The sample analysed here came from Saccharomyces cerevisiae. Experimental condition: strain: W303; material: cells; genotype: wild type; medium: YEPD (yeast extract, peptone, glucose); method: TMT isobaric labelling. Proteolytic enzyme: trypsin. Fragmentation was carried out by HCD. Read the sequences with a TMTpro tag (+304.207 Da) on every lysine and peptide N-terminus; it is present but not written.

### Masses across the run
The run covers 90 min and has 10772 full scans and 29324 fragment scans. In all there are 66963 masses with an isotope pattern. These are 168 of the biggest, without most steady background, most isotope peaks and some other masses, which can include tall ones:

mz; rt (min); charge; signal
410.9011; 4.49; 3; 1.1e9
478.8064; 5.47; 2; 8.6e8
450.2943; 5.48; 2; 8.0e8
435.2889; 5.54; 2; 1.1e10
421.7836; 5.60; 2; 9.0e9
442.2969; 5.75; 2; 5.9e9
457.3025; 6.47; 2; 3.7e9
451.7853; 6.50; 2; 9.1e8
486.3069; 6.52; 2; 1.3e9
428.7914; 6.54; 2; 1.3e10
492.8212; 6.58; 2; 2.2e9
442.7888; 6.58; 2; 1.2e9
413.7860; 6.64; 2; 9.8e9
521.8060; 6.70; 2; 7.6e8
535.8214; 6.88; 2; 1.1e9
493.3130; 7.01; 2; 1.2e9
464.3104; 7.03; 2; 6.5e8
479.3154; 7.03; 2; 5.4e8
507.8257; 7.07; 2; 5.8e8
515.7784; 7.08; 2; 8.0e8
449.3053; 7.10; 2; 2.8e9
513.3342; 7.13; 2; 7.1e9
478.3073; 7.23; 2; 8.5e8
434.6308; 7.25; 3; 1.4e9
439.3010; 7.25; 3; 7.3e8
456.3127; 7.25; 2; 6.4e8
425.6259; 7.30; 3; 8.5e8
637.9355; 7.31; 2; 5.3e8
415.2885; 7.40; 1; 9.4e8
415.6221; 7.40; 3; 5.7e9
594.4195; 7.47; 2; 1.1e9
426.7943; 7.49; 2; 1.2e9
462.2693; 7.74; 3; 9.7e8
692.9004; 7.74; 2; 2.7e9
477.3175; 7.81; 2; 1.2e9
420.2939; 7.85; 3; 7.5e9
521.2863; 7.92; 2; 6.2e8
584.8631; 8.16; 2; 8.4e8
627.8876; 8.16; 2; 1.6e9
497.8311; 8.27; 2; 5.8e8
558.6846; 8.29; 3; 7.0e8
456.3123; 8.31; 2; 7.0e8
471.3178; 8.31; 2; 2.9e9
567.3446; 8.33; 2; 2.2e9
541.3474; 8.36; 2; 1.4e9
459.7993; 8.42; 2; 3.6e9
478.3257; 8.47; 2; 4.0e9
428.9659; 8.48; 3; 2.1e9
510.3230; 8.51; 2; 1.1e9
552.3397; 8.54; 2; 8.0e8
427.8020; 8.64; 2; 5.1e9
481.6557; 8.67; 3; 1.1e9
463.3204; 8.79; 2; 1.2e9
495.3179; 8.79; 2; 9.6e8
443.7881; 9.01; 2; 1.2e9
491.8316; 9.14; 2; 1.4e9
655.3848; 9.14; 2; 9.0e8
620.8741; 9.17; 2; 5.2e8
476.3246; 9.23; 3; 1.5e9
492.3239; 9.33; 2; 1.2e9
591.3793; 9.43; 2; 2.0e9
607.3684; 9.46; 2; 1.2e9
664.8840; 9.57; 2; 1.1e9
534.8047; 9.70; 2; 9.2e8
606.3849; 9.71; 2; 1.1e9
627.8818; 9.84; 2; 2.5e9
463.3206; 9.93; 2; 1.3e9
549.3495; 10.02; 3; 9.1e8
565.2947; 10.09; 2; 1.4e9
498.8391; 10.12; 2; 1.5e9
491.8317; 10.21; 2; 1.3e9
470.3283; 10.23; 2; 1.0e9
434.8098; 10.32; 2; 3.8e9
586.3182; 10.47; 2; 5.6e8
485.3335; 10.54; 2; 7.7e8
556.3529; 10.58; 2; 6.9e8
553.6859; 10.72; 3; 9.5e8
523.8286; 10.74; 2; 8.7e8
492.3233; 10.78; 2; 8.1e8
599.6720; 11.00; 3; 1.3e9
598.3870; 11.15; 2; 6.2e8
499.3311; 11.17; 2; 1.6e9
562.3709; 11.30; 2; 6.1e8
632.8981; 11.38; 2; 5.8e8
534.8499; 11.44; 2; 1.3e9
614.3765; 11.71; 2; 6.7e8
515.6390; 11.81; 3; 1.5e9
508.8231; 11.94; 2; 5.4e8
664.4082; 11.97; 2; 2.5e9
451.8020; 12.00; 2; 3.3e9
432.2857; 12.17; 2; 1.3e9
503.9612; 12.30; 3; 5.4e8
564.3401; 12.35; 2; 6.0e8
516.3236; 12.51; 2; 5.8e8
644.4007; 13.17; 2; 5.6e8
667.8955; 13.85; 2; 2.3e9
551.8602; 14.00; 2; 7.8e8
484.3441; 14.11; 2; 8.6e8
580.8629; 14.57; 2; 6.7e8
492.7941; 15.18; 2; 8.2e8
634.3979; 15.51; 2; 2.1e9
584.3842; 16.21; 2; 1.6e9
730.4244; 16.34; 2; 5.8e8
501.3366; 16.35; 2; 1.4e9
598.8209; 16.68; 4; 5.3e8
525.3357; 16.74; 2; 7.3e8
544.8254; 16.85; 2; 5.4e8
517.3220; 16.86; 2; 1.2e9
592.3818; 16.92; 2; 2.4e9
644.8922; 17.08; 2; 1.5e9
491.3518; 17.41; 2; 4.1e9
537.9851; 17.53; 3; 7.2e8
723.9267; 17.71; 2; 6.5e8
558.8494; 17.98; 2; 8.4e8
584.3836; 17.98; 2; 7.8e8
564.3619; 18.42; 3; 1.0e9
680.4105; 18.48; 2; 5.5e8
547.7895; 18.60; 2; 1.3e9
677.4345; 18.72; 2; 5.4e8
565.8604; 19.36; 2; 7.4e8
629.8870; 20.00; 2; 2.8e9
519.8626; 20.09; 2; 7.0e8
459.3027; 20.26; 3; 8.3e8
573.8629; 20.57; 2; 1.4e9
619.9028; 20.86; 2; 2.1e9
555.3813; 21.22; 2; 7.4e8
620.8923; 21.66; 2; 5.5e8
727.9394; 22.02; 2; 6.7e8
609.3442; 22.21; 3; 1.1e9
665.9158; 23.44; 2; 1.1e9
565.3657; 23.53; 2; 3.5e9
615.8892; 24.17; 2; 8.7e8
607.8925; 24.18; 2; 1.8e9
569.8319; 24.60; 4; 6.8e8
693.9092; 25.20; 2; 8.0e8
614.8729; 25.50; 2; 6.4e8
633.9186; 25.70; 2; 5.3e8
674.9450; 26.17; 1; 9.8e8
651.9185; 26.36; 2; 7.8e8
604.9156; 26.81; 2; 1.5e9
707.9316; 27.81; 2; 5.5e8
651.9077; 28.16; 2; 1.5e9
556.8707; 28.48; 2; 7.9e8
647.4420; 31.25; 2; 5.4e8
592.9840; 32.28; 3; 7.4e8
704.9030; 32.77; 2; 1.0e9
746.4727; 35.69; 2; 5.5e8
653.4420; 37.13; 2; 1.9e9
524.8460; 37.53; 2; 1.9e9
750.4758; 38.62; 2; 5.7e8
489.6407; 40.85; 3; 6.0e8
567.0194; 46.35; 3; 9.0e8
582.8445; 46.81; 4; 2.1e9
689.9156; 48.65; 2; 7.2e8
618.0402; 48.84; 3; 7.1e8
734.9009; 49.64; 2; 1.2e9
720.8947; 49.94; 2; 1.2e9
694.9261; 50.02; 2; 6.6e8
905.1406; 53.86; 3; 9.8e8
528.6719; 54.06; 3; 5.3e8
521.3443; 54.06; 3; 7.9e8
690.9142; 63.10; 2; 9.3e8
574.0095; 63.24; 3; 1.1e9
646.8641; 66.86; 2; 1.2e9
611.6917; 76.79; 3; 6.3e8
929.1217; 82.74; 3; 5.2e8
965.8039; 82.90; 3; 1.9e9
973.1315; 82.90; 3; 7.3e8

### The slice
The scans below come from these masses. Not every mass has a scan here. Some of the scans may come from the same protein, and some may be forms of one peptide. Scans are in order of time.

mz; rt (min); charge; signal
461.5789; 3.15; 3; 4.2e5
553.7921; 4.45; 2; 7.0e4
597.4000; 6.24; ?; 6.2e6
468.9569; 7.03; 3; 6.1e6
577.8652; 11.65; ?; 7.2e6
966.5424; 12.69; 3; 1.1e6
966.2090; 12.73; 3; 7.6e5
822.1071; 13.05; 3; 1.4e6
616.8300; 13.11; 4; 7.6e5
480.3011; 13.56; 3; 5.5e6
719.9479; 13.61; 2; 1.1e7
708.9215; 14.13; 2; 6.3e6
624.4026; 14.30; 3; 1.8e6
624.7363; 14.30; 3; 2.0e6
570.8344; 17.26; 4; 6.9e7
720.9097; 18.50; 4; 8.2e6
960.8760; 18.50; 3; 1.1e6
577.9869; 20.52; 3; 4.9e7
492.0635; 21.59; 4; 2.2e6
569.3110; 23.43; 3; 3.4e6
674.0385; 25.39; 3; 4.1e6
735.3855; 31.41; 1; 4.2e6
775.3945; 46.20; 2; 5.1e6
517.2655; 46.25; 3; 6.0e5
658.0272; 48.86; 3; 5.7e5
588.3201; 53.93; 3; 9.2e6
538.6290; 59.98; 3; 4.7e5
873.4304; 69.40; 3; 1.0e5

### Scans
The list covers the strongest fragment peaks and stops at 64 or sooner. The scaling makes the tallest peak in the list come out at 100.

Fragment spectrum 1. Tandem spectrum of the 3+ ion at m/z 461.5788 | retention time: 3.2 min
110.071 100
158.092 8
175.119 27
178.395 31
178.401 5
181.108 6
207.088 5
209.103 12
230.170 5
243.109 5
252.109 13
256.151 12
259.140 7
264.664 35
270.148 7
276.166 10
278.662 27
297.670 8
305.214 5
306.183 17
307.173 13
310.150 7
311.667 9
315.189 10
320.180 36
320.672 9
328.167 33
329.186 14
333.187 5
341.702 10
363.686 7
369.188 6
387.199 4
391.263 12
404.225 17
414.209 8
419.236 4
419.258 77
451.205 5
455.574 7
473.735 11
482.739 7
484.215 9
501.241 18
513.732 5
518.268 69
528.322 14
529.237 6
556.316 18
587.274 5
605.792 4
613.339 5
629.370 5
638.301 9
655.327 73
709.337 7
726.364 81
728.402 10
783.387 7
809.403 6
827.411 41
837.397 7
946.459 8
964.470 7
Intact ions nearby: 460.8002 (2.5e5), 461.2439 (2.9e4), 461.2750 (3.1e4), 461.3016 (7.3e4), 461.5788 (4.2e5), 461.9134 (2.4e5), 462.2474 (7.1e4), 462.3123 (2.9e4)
Interpreted peaks: y1 +R at 175.119, y2 +T at 276.166, y3 +Q at 404.225, y4 +N at 518.268, y5 +H at 655.327, y5++ at 328.167, y6 +A at 726.364, y6++ at 363.686, y7 +T at 827.411, y7++ at 414.209, y8 +H at 964.470, y8++ at 482.739, b1 +N at 419.258, b2 +H at 556.316, b2++ at 278.662, b3++ +T at 329.186, b4 +A at 728.402, y1-NH3 at 158.092, y2-NH3 at 259.140, y3-NH3 at 387.199, y4-NH3 at 501.241, y5-NH3 at 638.301, y6-NH3 at 709.337, y7-H2O at 809.403, y8-H2O at 946.459, y8-H2O++ at 473.735, b2-NH3++ at 270.148, b3-H2O++ at 320.180, b3-NH3++ at 320.672, a1 at 391.263, a2 at 528.322, a3 at 629.370, prec-H2O+++ at 455.574, int. AH-CO at 181.108, int. AH at 209.103, int. NQ at 243.109, int. HN at 252.109, int. HTA at 310.150, int. AHNQ at 451.205, immonium H at 110.071, whole tag at 305.214
Top hit: NHTAHNQTR
Confidence: secure
Other possibilities: nothing close
From: Large ribosomal subunit protein eL29 (RPL29, P05747)

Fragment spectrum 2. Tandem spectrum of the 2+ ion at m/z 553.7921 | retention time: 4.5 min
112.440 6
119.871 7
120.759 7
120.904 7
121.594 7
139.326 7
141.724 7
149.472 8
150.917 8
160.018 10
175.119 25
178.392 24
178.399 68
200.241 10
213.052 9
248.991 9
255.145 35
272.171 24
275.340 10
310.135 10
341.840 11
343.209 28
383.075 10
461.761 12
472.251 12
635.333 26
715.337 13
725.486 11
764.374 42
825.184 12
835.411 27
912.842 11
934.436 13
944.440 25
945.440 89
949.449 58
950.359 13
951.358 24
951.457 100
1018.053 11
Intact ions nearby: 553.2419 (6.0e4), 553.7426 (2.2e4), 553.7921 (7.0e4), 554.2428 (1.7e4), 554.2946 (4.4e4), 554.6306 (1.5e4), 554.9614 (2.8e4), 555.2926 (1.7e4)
Interpreted peaks: y1 +R at 175.119, y2 +P at 272.171, y3 +A at 343.209, y4 +E at 472.251, y6 +NE at 715.337, b3 +SNE at 635.333, b4 +E at 764.374, b5 +A at 835.411, y2-NH3 at 255.145
Top hit: SNEEAPR
Confidence: secure
Other possibilities: nothing close
From: UPF0642 protein YBL028C (YBL028C, P38202)

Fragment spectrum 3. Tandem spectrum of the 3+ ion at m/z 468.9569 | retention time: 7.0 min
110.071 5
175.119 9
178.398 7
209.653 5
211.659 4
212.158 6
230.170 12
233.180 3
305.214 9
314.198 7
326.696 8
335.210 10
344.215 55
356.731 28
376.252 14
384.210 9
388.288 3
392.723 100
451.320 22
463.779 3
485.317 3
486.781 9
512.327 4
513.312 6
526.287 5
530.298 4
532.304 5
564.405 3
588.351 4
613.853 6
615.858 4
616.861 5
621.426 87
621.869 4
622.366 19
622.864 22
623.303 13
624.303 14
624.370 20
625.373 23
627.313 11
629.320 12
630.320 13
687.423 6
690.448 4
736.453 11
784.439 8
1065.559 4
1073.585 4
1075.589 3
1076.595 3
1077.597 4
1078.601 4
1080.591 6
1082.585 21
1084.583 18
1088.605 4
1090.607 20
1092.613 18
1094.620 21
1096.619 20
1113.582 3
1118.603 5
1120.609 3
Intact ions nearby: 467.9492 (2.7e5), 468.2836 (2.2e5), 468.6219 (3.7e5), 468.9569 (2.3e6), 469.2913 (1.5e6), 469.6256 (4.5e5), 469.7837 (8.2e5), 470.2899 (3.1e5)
Interpreted peaks: y1 +K at 451.320, y2 +I at 564.405, y3 +G at 621.426, y4 +N[Deamidated] at 736.453, b1 +A at 376.252, b2 +H at 513.312, b3++ +R at 335.210, b4 +N[Deamidated] at 784.439, b4++ at 392.723, b3-NH3++ at 326.696, b4-NH3++ at 384.210, a2 at 485.317, immonium H at 110.071, whole tag at 305.214
Top hit: AHRN[Deamidated]GIK
Confidence: secure
Other possibilities: nothing close
From: Large ribosomal subunit protein eL29 (RPL29, P05747)

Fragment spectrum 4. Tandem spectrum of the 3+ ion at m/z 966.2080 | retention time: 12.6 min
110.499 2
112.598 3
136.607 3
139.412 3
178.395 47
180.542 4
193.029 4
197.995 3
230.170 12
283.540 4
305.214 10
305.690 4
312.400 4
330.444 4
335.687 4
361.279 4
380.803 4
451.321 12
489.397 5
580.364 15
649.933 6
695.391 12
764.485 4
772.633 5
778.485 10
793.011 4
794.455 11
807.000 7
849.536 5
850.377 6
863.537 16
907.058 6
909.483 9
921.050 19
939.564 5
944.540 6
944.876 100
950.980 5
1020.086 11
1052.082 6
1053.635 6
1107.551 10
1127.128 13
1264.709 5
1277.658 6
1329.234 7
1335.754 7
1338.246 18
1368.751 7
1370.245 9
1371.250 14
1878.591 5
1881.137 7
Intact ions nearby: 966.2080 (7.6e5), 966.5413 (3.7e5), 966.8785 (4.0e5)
Interpreted peaks: y1 +K at 451.321, y2 +E at 580.364, y3 +D at 695.391, y4 +V at 794.455, y5 +D at 909.483, b3++ +KKE at 649.933, b5++ +EQ at 778.485, b6++ +G at 807.000, b7++ +I at 863.537, b8++ +D at 921.050, b10++ +M[Oxidation]D at 1052.082, y7-CH4SO at 1107.551, y9-CH4SO at 1277.658, prec-CH4SO+++ at 944.876, whole tag at 305.214
Top hit: KKEEQGIDM[Oxidation]DVDEK
Confidence: secure
Other possibilities: nothing close
From: UPF0642 protein YBL028C (YBL028C, P38202)

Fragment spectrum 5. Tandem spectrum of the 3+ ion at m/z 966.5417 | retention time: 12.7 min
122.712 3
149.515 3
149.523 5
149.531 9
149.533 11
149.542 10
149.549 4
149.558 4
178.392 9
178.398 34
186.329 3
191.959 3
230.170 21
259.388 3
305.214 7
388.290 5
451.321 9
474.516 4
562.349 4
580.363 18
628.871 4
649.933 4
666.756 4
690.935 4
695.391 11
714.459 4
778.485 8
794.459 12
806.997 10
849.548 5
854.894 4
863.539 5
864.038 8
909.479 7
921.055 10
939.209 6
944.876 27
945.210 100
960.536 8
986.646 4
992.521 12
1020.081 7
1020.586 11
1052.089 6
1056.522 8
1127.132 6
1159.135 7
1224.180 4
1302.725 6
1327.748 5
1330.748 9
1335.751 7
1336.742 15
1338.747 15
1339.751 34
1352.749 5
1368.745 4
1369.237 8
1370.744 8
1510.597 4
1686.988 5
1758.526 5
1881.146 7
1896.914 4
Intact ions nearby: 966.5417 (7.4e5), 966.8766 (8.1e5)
Interpreted peaks: y1 +K at 451.321, y2 +E at 580.363, y3 +D at 695.391, y4 +V at 794.459, y5 +D at 909.479, y6 +M[Oxidation] at 1056.522, b3++ +KKE at 649.933, b4++ +E at 714.459, b5++ +Q at 778.485, b6++ +G at 806.997, b7++ +I at 863.539, b8++ +D at 921.055, b10++ +M[Oxidation]D at 1052.089, b12++ +VD at 1159.135, y2-H2O at 562.349, y6-CH4SO at 992.521, prec-CH4SO+++ at 944.876, prec-NH3+++ at 960.536, whole tag at 305.214, b7++ isotope at 864.038, prec-CH4SO+++ isotope at 945.210
Top hit: KKEEQGIDM[Oxidation]DVDEK as its M+1 isotope
Confidence: secure
Other possibilities: nothing close
From: UPF0642 protein YBL028C (YBL028C, P38202)

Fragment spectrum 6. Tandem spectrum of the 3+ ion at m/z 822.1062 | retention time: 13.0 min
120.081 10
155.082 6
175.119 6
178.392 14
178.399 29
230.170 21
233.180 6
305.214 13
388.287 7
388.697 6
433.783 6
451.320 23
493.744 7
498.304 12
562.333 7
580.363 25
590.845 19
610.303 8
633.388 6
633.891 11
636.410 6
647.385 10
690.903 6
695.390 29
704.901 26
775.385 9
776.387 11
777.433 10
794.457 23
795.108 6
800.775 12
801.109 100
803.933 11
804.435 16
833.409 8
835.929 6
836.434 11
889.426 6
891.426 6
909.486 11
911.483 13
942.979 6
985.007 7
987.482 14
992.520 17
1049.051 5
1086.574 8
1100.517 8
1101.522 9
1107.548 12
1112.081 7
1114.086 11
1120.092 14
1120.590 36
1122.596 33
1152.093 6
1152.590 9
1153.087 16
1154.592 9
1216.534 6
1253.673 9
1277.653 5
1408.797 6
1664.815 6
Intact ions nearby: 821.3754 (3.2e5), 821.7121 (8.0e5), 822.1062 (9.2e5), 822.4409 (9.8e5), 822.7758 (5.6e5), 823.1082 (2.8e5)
Compared with scan 4, this peptide measures about 432.31 Da lighter. Shared peaks include scan 4's y1, y2, y3, y4 and y5. Moved by the same mass, divided by the ion's charge: scan 4's b3++ to 433.783 (b2++ here), b5++ to 562.333 (b4++ here), b6++ to 590.845 (b5++ here), b7++ to 647.385 (b6++ here), b8++ to 704.901 (b7++ here).
Interpreted peaks: y1 +K at 451.320, y2 +E at 580.363, y3 +D at 695.390, y4 +V at 794.457, y5 +D at 909.486, b2++ +KE at 433.783, b3++ +E at 498.304, b4++ +Q at 562.333, b5++ +G at 590.845, b6++ +I at 647.385, b7 +D at 1408.797, b7++ at 704.901, b9++ +M[Oxidation]D at 835.929, b11++ +VD at 942.979, y4-NH3 at 777.433, y6-CH4SO at 992.520, y7-CH4SO at 1107.548, y9-CH4SO at 1277.653, prec-CH4SO+++ at 800.775, whole tag at 305.214, b9++ isotope at 836.434
Top hit: KEEQGIDM[Oxidation]DVDEK
Confidence: secure
Other possibilities: nothing close
From: UPF0642 protein YBL028C (YBL028C, P38202)

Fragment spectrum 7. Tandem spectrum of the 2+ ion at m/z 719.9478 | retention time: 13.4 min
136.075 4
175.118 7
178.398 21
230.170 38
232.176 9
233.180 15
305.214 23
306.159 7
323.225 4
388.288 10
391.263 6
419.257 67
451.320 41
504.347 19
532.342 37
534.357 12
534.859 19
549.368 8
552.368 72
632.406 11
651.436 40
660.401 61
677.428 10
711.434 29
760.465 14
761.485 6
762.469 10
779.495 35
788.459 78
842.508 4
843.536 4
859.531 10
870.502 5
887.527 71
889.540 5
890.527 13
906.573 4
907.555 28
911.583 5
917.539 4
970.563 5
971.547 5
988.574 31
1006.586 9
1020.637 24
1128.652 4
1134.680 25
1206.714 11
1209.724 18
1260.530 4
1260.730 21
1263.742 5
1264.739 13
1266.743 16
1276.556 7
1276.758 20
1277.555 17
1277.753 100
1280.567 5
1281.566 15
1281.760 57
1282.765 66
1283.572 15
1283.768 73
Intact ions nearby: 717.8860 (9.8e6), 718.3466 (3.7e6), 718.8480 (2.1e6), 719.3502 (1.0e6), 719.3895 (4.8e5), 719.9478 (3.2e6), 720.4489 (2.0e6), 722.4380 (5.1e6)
Interpreted peaks: y1 +K at 451.320, y2 +T at 552.368, y3 +V at 651.436, y4 +Q at 779.495, y5 +Q at 907.555, y6 +L at 1020.637, b1 +N at 419.257, b2 +L at 532.342, b3 +Q at 660.401, b4 +Q at 788.459, b5 +V at 887.527, b6 +T at 988.574, y2-H2O at 534.357, y4-H2O at 761.485, y4-NH3 at 762.469, y5-H2O at 889.540, y5-NH3 at 890.527, b5-NH3 at 870.502, b6-H2O at 970.563, b6-NH3 at 971.547, a1 at 391.263, a2 at 504.347, a3 at 632.406, a4 at 760.465, a5 at 859.531, prec-NH3++ at 711.434, whole tag at 305.214
Top hit: NLQQVTK
Confidence: secure
Other possibilities: nothing close
From: GrpE protein homolog, mitochondrial (MGE1, P38523)

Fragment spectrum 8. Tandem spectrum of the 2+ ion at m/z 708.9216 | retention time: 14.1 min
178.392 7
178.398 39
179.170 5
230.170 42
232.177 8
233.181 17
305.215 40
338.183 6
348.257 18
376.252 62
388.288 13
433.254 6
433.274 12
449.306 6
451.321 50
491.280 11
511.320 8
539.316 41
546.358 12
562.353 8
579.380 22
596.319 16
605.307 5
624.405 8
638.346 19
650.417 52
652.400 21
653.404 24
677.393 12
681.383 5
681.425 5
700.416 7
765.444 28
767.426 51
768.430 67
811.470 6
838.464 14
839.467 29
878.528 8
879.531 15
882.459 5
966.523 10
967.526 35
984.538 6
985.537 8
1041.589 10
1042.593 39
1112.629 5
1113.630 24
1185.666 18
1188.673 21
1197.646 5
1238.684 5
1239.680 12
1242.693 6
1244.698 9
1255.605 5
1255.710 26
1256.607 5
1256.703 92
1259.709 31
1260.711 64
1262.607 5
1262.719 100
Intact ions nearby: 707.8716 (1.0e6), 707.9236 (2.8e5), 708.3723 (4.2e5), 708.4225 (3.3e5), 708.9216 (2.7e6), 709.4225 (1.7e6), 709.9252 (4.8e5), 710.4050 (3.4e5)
Interpreted peaks: y1 +K at 451.321, y2 +Q at 579.380, y3 +A at 650.417, y4 +D at 765.444, y5 +I at 878.528, y6 +Y at 1041.589, b1 +A at 376.252, b2 +Y at 539.316, b3 +I at 652.400, b4 +D at 767.426, b5 +A at 838.464, b6 +Q at 966.523, y2-NH3 at 562.353, a1 at 348.257, a2 at 511.320, a3 at 624.405, whole tag at 305.215
Top hit: AYIDAQK
Confidence: secure
Other possibilities: nothing close
From: Protein YAE1 (YAE1, P47118)

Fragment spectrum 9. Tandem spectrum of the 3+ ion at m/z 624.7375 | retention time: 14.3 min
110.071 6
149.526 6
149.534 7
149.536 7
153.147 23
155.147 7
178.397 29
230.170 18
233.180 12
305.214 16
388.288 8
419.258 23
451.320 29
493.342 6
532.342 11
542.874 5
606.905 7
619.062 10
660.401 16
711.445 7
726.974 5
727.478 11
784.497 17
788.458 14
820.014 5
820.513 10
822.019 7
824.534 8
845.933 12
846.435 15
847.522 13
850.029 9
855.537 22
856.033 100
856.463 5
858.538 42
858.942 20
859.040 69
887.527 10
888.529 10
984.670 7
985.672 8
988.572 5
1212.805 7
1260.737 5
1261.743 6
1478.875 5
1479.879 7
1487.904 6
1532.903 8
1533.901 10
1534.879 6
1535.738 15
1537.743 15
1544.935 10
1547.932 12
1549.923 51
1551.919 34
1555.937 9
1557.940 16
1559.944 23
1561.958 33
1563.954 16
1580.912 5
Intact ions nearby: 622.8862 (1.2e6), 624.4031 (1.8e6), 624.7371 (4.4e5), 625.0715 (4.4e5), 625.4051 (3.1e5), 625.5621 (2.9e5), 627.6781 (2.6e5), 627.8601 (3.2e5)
Interpreted peaks: y1 +K at 451.320, y3 +TK at 984.670, y7++ at 726.974, b1 +N at 419.258, b2 +L at 532.342, b3 +Q at 660.401, b4 +Q at 788.458, b5 +V at 887.527, b6 +T at 988.572, whole tag at 305.214, y7++ isotope at 727.478, b5 isotope at 888.529, y3 isotope at 985.672
Top hit: NLQQVTKK as its M+1 isotope
Confidence: probable
Other possibilities: nothing close
From: GrpE protein homolog, mitochondrial (MGE1, P38523)

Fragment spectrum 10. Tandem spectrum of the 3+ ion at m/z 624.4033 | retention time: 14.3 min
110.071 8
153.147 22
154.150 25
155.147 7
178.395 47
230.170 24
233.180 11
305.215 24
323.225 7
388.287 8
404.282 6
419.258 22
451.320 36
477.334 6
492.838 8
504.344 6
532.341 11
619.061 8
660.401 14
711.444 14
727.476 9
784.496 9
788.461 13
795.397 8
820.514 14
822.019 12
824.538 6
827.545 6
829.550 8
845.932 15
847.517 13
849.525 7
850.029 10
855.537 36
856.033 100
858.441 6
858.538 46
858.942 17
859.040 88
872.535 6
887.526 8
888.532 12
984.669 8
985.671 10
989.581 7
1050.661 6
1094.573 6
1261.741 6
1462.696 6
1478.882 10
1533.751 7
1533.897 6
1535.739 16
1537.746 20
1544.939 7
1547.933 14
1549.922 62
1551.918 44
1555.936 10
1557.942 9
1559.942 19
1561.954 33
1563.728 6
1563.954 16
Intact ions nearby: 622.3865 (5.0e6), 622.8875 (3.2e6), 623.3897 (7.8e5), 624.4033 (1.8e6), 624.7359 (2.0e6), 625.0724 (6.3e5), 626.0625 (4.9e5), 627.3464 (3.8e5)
Relative to scan 7, this peptide measures about 432.31 Da heavier. Recurring here: that scan's b1, b2, b3, b4, b5 and y1. Moved by the same mass: scan 7's y2 to 984.669 (y3 here).
Interpreted peaks: y1 +K at 451.320, y3 +TK at 984.669, y3++ at 492.838, b1 +N at 419.258, b2 +L at 532.341, b3 +Q at 660.401, b4 +Q at 788.461, b5 +V at 887.526, a2 at 504.344, whole tag at 305.215
Top hit: NLQQVTKK
Confidence: favoured
Other possibilities: nothing close
From: GrpE protein homolog, mitochondrial (MGE1, P38523), if the peptide is right

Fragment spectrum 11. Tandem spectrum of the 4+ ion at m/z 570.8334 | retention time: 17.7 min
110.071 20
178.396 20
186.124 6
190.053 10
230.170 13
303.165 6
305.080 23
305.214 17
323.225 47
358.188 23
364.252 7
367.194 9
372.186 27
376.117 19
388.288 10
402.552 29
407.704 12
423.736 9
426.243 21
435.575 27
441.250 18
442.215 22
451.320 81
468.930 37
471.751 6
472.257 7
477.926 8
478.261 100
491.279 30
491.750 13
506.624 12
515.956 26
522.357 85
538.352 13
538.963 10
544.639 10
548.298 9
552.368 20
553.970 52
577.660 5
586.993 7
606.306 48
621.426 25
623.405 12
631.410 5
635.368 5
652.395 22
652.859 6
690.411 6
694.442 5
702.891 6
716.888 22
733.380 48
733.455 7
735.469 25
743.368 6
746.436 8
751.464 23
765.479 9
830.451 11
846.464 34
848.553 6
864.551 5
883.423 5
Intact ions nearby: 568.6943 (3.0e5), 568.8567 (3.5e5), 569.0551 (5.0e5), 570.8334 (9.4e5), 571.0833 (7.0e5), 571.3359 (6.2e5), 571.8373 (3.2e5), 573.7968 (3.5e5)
Interpreted peaks: no ion series assigned
Top hit: no peptide assigned

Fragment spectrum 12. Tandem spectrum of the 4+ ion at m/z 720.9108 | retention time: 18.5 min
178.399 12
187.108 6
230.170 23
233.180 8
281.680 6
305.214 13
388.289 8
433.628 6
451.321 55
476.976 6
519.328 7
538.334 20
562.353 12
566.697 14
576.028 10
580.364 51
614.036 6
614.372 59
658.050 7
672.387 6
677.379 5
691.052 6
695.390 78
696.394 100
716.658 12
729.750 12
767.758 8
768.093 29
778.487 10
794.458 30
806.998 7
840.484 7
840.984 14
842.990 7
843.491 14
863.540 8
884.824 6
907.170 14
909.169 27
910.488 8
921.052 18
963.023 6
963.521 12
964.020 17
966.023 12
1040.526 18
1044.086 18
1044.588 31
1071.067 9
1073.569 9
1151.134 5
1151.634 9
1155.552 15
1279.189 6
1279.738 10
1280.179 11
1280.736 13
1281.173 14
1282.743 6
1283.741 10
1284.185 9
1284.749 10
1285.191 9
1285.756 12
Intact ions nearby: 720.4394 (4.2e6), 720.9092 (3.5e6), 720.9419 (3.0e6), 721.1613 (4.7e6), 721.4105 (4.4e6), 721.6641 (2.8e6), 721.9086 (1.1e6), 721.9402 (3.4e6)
Relative to scan 4, the neutral mass is about 15.99 Da lighter. Shared peaks include scan 4's b5++, b6++, b7++, b8++, y1, y2, y3 and y4. Moved by the same mass, divided by the ion's charge: scan 4's b10++ to 1044.086.
Interpreted peaks: y1 +K at 451.321, y2 +E at 580.364, y3 +D at 695.390, y4 +V at 794.458, y6 +MD at 1040.526, y7 +D at 1155.552, b3+++ +KKE at 433.628, b5++ +EQ at 778.487, b5+++ at 519.328, b6++ +G at 806.998, b6+++ at 538.334, b7++ +I at 863.540, b7+++ at 576.028, b8++ +D at 921.052, b8+++ at 614.372, b9+++ +M at 658.050, b10++ +D at 1044.086, b10+++ at 696.394, b12++ +VD at 1151.134, b12+++ at 767.758, y2-H2O at 562.353, y2-H2O++ at 281.680, y3-H2O at 677.379, prec-NH3++++ at 716.658, whole tag at 305.214, b10++ isotope at 1044.588, b12++ isotope at 1151.634
Top hit: KKEEQGIDMDVDEK
Confidence: secure
Other possibilities: nothing close
From: UPF0642 protein YBL028C (YBL028C, P38202)

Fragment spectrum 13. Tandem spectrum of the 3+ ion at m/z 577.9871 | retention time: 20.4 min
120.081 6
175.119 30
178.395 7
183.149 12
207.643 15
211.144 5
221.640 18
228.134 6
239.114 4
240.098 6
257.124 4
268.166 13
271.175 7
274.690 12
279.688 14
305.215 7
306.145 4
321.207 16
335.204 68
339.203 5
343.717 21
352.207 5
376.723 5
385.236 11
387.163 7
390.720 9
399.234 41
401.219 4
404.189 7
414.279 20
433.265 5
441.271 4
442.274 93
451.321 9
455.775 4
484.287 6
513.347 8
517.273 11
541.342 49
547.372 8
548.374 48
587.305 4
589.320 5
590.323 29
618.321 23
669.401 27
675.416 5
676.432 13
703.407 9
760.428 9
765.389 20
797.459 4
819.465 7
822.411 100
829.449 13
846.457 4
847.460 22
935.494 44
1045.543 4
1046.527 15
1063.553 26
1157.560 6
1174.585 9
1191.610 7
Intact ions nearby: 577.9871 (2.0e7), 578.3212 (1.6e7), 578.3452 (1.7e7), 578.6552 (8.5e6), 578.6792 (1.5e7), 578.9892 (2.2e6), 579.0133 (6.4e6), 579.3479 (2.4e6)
Interpreted peaks: y1 +R at 175.119, y3 +ND at 404.189, y4 +L at 517.273, y5 +T at 618.321, y6 +F at 765.389, y7 +G at 822.411, y8 +L at 935.494, y9 +Q at 1063.553, y10 +Q at 1191.610, b1 +H at 442.274, b1++ at 221.640, b2 +V at 541.342, b2++ at 271.175, b3 +Q at 669.401, b3++ at 335.204, b4 +Q at 797.459, b4++ at 399.234, b5++ +L at 455.775, b6++ +G at 484.287, y3-NH3 at 387.163, y9-H2O at 1045.543, y9-NH3 at 1046.527, y10-NH3 at 1174.585, y10-H2O++ at 587.305, b4-NH3++ at 390.720, a1 at 414.279, a2 at 513.347, int. VQ at 228.134, int. QQ at 257.124, int. GFT at 306.145, immonium F at 120.081, whole tag at 305.215
Top hit: HVQQLGFTLNDR
Confidence: secure
Other possibilities: nothing close
From: GrpE protein homolog, mitochondrial (MGE1, P38523)

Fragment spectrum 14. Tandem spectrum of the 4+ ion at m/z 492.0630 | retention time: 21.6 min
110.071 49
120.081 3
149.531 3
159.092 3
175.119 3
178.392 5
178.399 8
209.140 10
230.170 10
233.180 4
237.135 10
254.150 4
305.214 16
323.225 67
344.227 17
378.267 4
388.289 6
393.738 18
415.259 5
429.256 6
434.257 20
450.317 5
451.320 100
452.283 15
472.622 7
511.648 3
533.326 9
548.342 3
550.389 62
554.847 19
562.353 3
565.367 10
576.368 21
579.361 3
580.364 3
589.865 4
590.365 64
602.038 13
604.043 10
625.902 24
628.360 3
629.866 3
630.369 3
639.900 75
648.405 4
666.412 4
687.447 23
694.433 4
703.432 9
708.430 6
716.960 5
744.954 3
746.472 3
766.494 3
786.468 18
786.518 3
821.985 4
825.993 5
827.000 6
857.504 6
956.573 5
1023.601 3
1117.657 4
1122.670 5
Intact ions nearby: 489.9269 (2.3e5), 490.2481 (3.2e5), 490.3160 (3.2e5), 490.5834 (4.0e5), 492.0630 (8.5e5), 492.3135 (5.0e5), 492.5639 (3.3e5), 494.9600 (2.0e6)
Interpreted peaks: no ion series assigned
Top hit: unknown

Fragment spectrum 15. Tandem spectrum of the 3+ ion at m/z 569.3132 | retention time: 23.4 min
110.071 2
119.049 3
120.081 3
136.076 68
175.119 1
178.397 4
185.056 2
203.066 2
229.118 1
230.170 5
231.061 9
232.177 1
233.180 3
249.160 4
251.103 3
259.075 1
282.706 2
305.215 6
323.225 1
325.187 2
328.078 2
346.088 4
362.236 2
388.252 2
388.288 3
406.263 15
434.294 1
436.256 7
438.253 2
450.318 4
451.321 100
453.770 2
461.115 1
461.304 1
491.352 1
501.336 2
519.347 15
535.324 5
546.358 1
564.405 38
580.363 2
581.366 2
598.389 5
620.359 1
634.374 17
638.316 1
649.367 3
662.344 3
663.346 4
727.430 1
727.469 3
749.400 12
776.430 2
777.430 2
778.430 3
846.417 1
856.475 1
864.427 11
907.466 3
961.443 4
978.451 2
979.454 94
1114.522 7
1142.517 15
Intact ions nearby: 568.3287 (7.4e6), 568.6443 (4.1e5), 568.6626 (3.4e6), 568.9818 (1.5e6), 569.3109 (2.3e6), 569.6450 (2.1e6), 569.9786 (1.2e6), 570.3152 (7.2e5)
Interpreted peaks: y1 +K at 451.321, y2 +I at 564.405, y2++ at 282.706, y3 +Y at 727.469, b1 +T at 406.263, b2 +L at 519.347, b3 +D at 634.374, b4 +D at 749.400, b5 +D at 864.427, b6 +D at 979.454, b7 +Y at 1142.517, y1-NH3 at 434.294, b2-H2O at 501.336, b5-H2O at 846.417, b6-H2O at 961.443, a2 at 491.352, a7 at 1114.522, int. DD-CO at 203.066, int. LD at 229.118, int. DD at 231.061, int. DDD at 346.088, int. DDDD at 461.115, immonium Y at 136.076, whole tag at 305.215
Top hit: TLDDDDYIK
Confidence: probable
Other possibilities: nothing close
From: Protein FAF1 (FAF1, P40546)

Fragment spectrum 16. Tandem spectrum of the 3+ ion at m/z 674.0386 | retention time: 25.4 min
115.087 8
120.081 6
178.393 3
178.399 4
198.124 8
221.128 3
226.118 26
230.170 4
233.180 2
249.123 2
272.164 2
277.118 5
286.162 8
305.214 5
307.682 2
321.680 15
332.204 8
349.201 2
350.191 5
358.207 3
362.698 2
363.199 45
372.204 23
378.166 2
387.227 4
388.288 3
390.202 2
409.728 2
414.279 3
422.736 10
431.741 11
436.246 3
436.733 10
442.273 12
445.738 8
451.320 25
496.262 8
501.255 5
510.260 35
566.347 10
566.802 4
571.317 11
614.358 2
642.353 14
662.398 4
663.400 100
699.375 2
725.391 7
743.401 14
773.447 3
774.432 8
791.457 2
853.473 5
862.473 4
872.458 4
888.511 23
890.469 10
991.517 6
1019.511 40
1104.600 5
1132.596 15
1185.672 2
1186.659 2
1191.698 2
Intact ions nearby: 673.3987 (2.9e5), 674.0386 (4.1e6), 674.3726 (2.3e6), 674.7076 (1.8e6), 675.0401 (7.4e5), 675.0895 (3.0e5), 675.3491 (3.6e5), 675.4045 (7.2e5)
Interpreted peaks: y1 +K at 451.320, y2 +D at 566.347, y3 +P at 663.400, y3++ at 332.204, y4 +Q at 791.457, y5 +P at 888.511, b1 +H at 442.273, b2 +E at 571.317, b2++ at 286.162, b3 +A at 642.353, b3++ at 321.680, b4 +T at 743.401, b4++ at 372.204, b5 +F at 890.469, b5++ at 445.738, b6 +E at 1019.511, b6++ at 510.260, b7 +L at 1132.596, b7++ at 566.802, y4-H2O at 773.447, y4-NH3 at 774.432, y4-H2O++ at 387.227, y5-NH3++ at 436.246, b4-H2O++ at 363.199, b5-H2O at 872.458, b5-H2O++ at 436.733, b6-H2O++ at 501.255, a1 at 414.279, a3 at 614.358, a5 at 862.473, a6 at 991.517, a7 at 1104.600, int. PQ-CO at 198.124, int. TF-CO at 221.128, int. PQ at 226.118, int. TF at 249.123, int. FE at 277.118, int. TFE at 378.166, int. FEL at 390.202, immonium F at 120.081, whole tag at 305.214
Top hit: HEATFELPQPDK
Confidence: secure
Other possibilities: nothing close
From: GrpE protein homolog, mitochondrial (MGE1, P38523)

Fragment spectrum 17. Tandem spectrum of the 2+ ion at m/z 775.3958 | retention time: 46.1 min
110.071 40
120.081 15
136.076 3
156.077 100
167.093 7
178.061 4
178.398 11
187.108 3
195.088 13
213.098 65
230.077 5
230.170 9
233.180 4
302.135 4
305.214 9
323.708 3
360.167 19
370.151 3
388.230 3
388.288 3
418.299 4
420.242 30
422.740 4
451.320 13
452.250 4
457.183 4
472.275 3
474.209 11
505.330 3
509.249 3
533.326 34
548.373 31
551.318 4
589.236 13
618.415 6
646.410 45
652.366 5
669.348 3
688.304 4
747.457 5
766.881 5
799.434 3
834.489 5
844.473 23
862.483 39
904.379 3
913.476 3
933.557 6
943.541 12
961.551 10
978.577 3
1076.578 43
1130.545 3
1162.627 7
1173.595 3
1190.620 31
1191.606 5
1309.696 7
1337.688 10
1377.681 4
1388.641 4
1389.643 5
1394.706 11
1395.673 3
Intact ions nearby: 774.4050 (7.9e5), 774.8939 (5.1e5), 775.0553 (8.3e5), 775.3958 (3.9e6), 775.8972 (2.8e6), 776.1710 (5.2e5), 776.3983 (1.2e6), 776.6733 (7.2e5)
Interpreted peaks: y1 +H at 156.077, y2 +G at 213.098, y3 +F at 360.167, y4 +N at 474.209, y5 +D at 589.236, y6 +V at 688.304, y8 +ES at 904.379, y10 +LL at 1130.545, b1 +D at 420.242, b2 +L at 533.326, b3 +L at 646.410, b5 +ES at 862.483, b6 +V at 961.551, b7 +D at 1076.578, b8 +N at 1190.620, b9 +F at 1337.688, b10 +G at 1394.706, y2-H2O at 195.088, y4-NH3 at 457.183, b5-H2O at 844.473, b6-H2O at 943.541, b8-NH3 at 1173.595, b10-NH3 at 1377.681, a2 at 505.330, a3 at 618.415, a5 at 834.489, a6 at 933.557, a8 at 1162.627, a9 at 1309.696, prec-NH3++ at 766.881, int. SV at 187.108, int. DN at 230.077, int. SVD at 302.135, immonium H at 110.071, immonium F at 120.081, whole tag at 305.214
Top hit: DLLESVDNFGH
Confidence: secure
Other possibilities: nothing close
From: GrpE protein homolog, mitochondrial (MGE1, P38523)

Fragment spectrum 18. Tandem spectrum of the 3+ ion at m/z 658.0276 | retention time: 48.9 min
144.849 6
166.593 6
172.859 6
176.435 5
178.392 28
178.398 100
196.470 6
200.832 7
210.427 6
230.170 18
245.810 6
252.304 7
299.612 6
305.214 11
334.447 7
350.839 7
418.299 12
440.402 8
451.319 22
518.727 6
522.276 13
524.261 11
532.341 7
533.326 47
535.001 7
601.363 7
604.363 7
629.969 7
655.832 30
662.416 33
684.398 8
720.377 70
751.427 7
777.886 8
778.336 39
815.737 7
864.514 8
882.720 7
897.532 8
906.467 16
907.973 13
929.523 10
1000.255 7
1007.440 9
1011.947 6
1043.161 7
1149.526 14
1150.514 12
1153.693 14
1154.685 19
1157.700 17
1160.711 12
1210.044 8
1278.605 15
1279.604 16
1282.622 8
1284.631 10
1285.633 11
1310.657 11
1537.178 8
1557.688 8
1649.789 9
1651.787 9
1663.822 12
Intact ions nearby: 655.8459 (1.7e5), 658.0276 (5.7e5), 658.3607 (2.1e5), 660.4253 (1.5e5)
Interpreted peaks: y1 +K at 451.319, y3 +PN at 662.416, y6++ +PFD[Cation:Na] at 522.276, y10++ at 720.377, y11++ +D at 777.886, b1 +L at 418.299, b2 +D at 533.326, b6 at 929.523, b9 +PFD[Cation:Na] at 1310.657, whole tag at 305.214
Top hit: LDPLGEPFDPNK, carrying a sodium ion in place of a proton (+21.982 Da) at an undetermined site
Confidence: uncertain
Other possibilities: nothing close
From: GrpE protein homolog, mitochondrial (MGE1, P38523), if the peptide is right

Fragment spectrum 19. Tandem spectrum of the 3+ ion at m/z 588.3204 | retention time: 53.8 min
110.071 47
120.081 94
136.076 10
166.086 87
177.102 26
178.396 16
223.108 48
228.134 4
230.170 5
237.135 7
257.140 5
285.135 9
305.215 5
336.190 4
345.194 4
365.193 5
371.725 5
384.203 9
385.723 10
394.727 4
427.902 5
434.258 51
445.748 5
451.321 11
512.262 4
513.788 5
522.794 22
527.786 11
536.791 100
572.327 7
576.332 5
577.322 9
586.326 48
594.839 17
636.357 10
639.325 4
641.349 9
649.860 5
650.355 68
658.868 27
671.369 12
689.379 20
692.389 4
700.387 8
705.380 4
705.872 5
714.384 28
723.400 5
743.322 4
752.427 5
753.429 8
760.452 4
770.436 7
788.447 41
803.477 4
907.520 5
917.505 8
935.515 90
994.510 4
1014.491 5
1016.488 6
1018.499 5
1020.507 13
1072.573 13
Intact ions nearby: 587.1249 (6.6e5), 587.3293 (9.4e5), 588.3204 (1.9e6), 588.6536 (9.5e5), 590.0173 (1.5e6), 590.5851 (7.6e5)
Interpreted peaks: y1 +F at 166.086, y2 +G at 223.108, y3 +L at 336.190, b1 +E at 434.258, b4 +PGT at 689.379, b5 +V at 788.447, b6 +F at 935.515, b7 +H at 1072.573, b7++ at 536.791, b8++ +V at 586.326, b9++ +Q at 650.355, b10++ +Q at 714.384, b4-H2O at 671.369, b5-H2O at 770.436, b6-H2O at 917.505, b7-H2O++ at 527.786, b8-H2O++ at 577.322, b9-H2O++ at 641.349, b10-H2O++ at 705.380, b10-NH3++ at 705.872, a5 at 760.452, a6 at 907.520, int. VQ at 228.134, int. HV at 237.135, int. FH-CO at 257.140, int. FH at 285.135, int. HVQ at 365.193, int. VFH at 384.203, int. FHVQ at 512.262, int. PGTVFH at 639.325, immonium H at 110.071, immonium F at 120.081, whole tag at 305.215
Top hit: EPGTVFHVQQLGF
Confidence: secure
Other possibilities: nothing close
From: GrpE protein homolog, mitochondrial (MGE1, P38523)

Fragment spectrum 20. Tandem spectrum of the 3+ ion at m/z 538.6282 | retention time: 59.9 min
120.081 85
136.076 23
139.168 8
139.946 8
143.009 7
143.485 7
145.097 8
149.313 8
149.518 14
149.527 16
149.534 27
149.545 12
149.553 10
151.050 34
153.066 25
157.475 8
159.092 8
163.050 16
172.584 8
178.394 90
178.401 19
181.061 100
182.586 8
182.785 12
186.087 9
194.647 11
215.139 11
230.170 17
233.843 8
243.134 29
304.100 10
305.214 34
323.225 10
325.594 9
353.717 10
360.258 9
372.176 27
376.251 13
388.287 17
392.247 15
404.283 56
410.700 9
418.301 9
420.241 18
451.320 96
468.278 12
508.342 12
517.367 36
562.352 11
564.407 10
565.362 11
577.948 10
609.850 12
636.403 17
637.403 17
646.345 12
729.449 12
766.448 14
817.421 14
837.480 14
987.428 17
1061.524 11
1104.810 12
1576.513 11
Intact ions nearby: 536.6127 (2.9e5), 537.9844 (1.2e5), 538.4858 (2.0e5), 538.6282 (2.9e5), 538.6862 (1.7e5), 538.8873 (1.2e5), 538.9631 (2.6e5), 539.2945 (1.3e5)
Interpreted peaks: no ion series assigned
Top hit: no peptide assigned

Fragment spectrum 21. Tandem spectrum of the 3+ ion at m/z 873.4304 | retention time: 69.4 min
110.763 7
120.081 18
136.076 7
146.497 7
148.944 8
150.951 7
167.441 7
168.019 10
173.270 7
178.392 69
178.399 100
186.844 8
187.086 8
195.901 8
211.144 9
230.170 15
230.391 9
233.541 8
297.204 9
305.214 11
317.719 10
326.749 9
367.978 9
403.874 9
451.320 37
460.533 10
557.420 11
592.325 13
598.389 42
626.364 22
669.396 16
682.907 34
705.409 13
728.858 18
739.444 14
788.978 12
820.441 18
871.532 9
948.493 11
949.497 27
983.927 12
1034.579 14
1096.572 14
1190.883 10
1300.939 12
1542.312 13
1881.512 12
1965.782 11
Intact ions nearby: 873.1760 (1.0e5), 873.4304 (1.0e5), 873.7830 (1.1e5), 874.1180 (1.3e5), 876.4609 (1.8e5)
Interpreted peaks: no ion series assigned
Top hit: no reliable match

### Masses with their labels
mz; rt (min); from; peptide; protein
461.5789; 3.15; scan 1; NHTAHNQTR; RPL29
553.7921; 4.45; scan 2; SNEEAPR; YBL028C
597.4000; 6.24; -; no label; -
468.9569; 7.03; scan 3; AHRN[Deamidated]GIK; RPL29
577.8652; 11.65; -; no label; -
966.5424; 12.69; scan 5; KKEEQGIDM[Oxidation]DVDEK as its M+1 isotope; YBL028C
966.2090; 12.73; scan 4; KKEEQGIDM[Oxidation]DVDEK; YBL028C
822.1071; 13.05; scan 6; KEEQGIDM[Oxidation]DVDEK; YBL028C
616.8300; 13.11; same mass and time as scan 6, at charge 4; KEEQGIDM[Oxidation]DVDEK; YBL028C
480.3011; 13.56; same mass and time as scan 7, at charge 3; NLQQVTK; MGE1
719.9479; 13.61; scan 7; NLQQVTK; MGE1
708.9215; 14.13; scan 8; AYIDAQK; YAE1
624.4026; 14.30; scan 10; NLQQVTKK (uncertain); MGE1, if the peptide is right
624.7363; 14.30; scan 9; NLQQVTKK as its M+1 isotope; MGE1
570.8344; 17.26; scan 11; no label; -
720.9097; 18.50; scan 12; KKEEQGIDMDVDEK; YBL028C
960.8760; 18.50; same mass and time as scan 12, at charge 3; KKEEQGIDMDVDEK; YBL028C
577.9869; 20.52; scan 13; HVQQLGFTLNDR; MGE1
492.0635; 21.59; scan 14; no label; -
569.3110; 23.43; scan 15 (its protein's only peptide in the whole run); TLDDDDYIK; FAF1 (rests on one peptide)
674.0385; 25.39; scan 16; HEATFELPQPDK; MGE1
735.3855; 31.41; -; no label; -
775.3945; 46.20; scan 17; DLLESVDNFGH; MGE1
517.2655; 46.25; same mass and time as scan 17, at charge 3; DLLESVDNFGH; MGE1
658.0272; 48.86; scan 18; LDPLGEPFDPNK and a sodium ion in place of a proton (+21.982 Da), position not fixed by the fragments (only a guess); MGE1, if the peptide is right
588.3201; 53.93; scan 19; EPGTVFHVQQLGF; MGE1
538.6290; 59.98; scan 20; no label; -
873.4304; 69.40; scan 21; no label; -

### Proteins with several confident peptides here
- Scans 1 and 3: 2 peptides of Large ribosomal subunit protein eL29 (RPL29, P05747). These scans cover residues 6-14 and 16-22 of its 59 residues.
- Scans 2, 4, 5, 6 and 12: 3 peptides of UPF0642 protein YBL028C (YBL028C, P38202). These scans cover residues 51-64 and 66-72 of its 106 residues.
- Scans 7, 9, 13, 16, 17 and 19: 6 peptides of GrpE protein homolog, mitochondrial (MGE1, P38523). These scans cover residues 97-104, 120-130 and 184-213 of its 228 residues. Scans 10 and 18 may belong here too.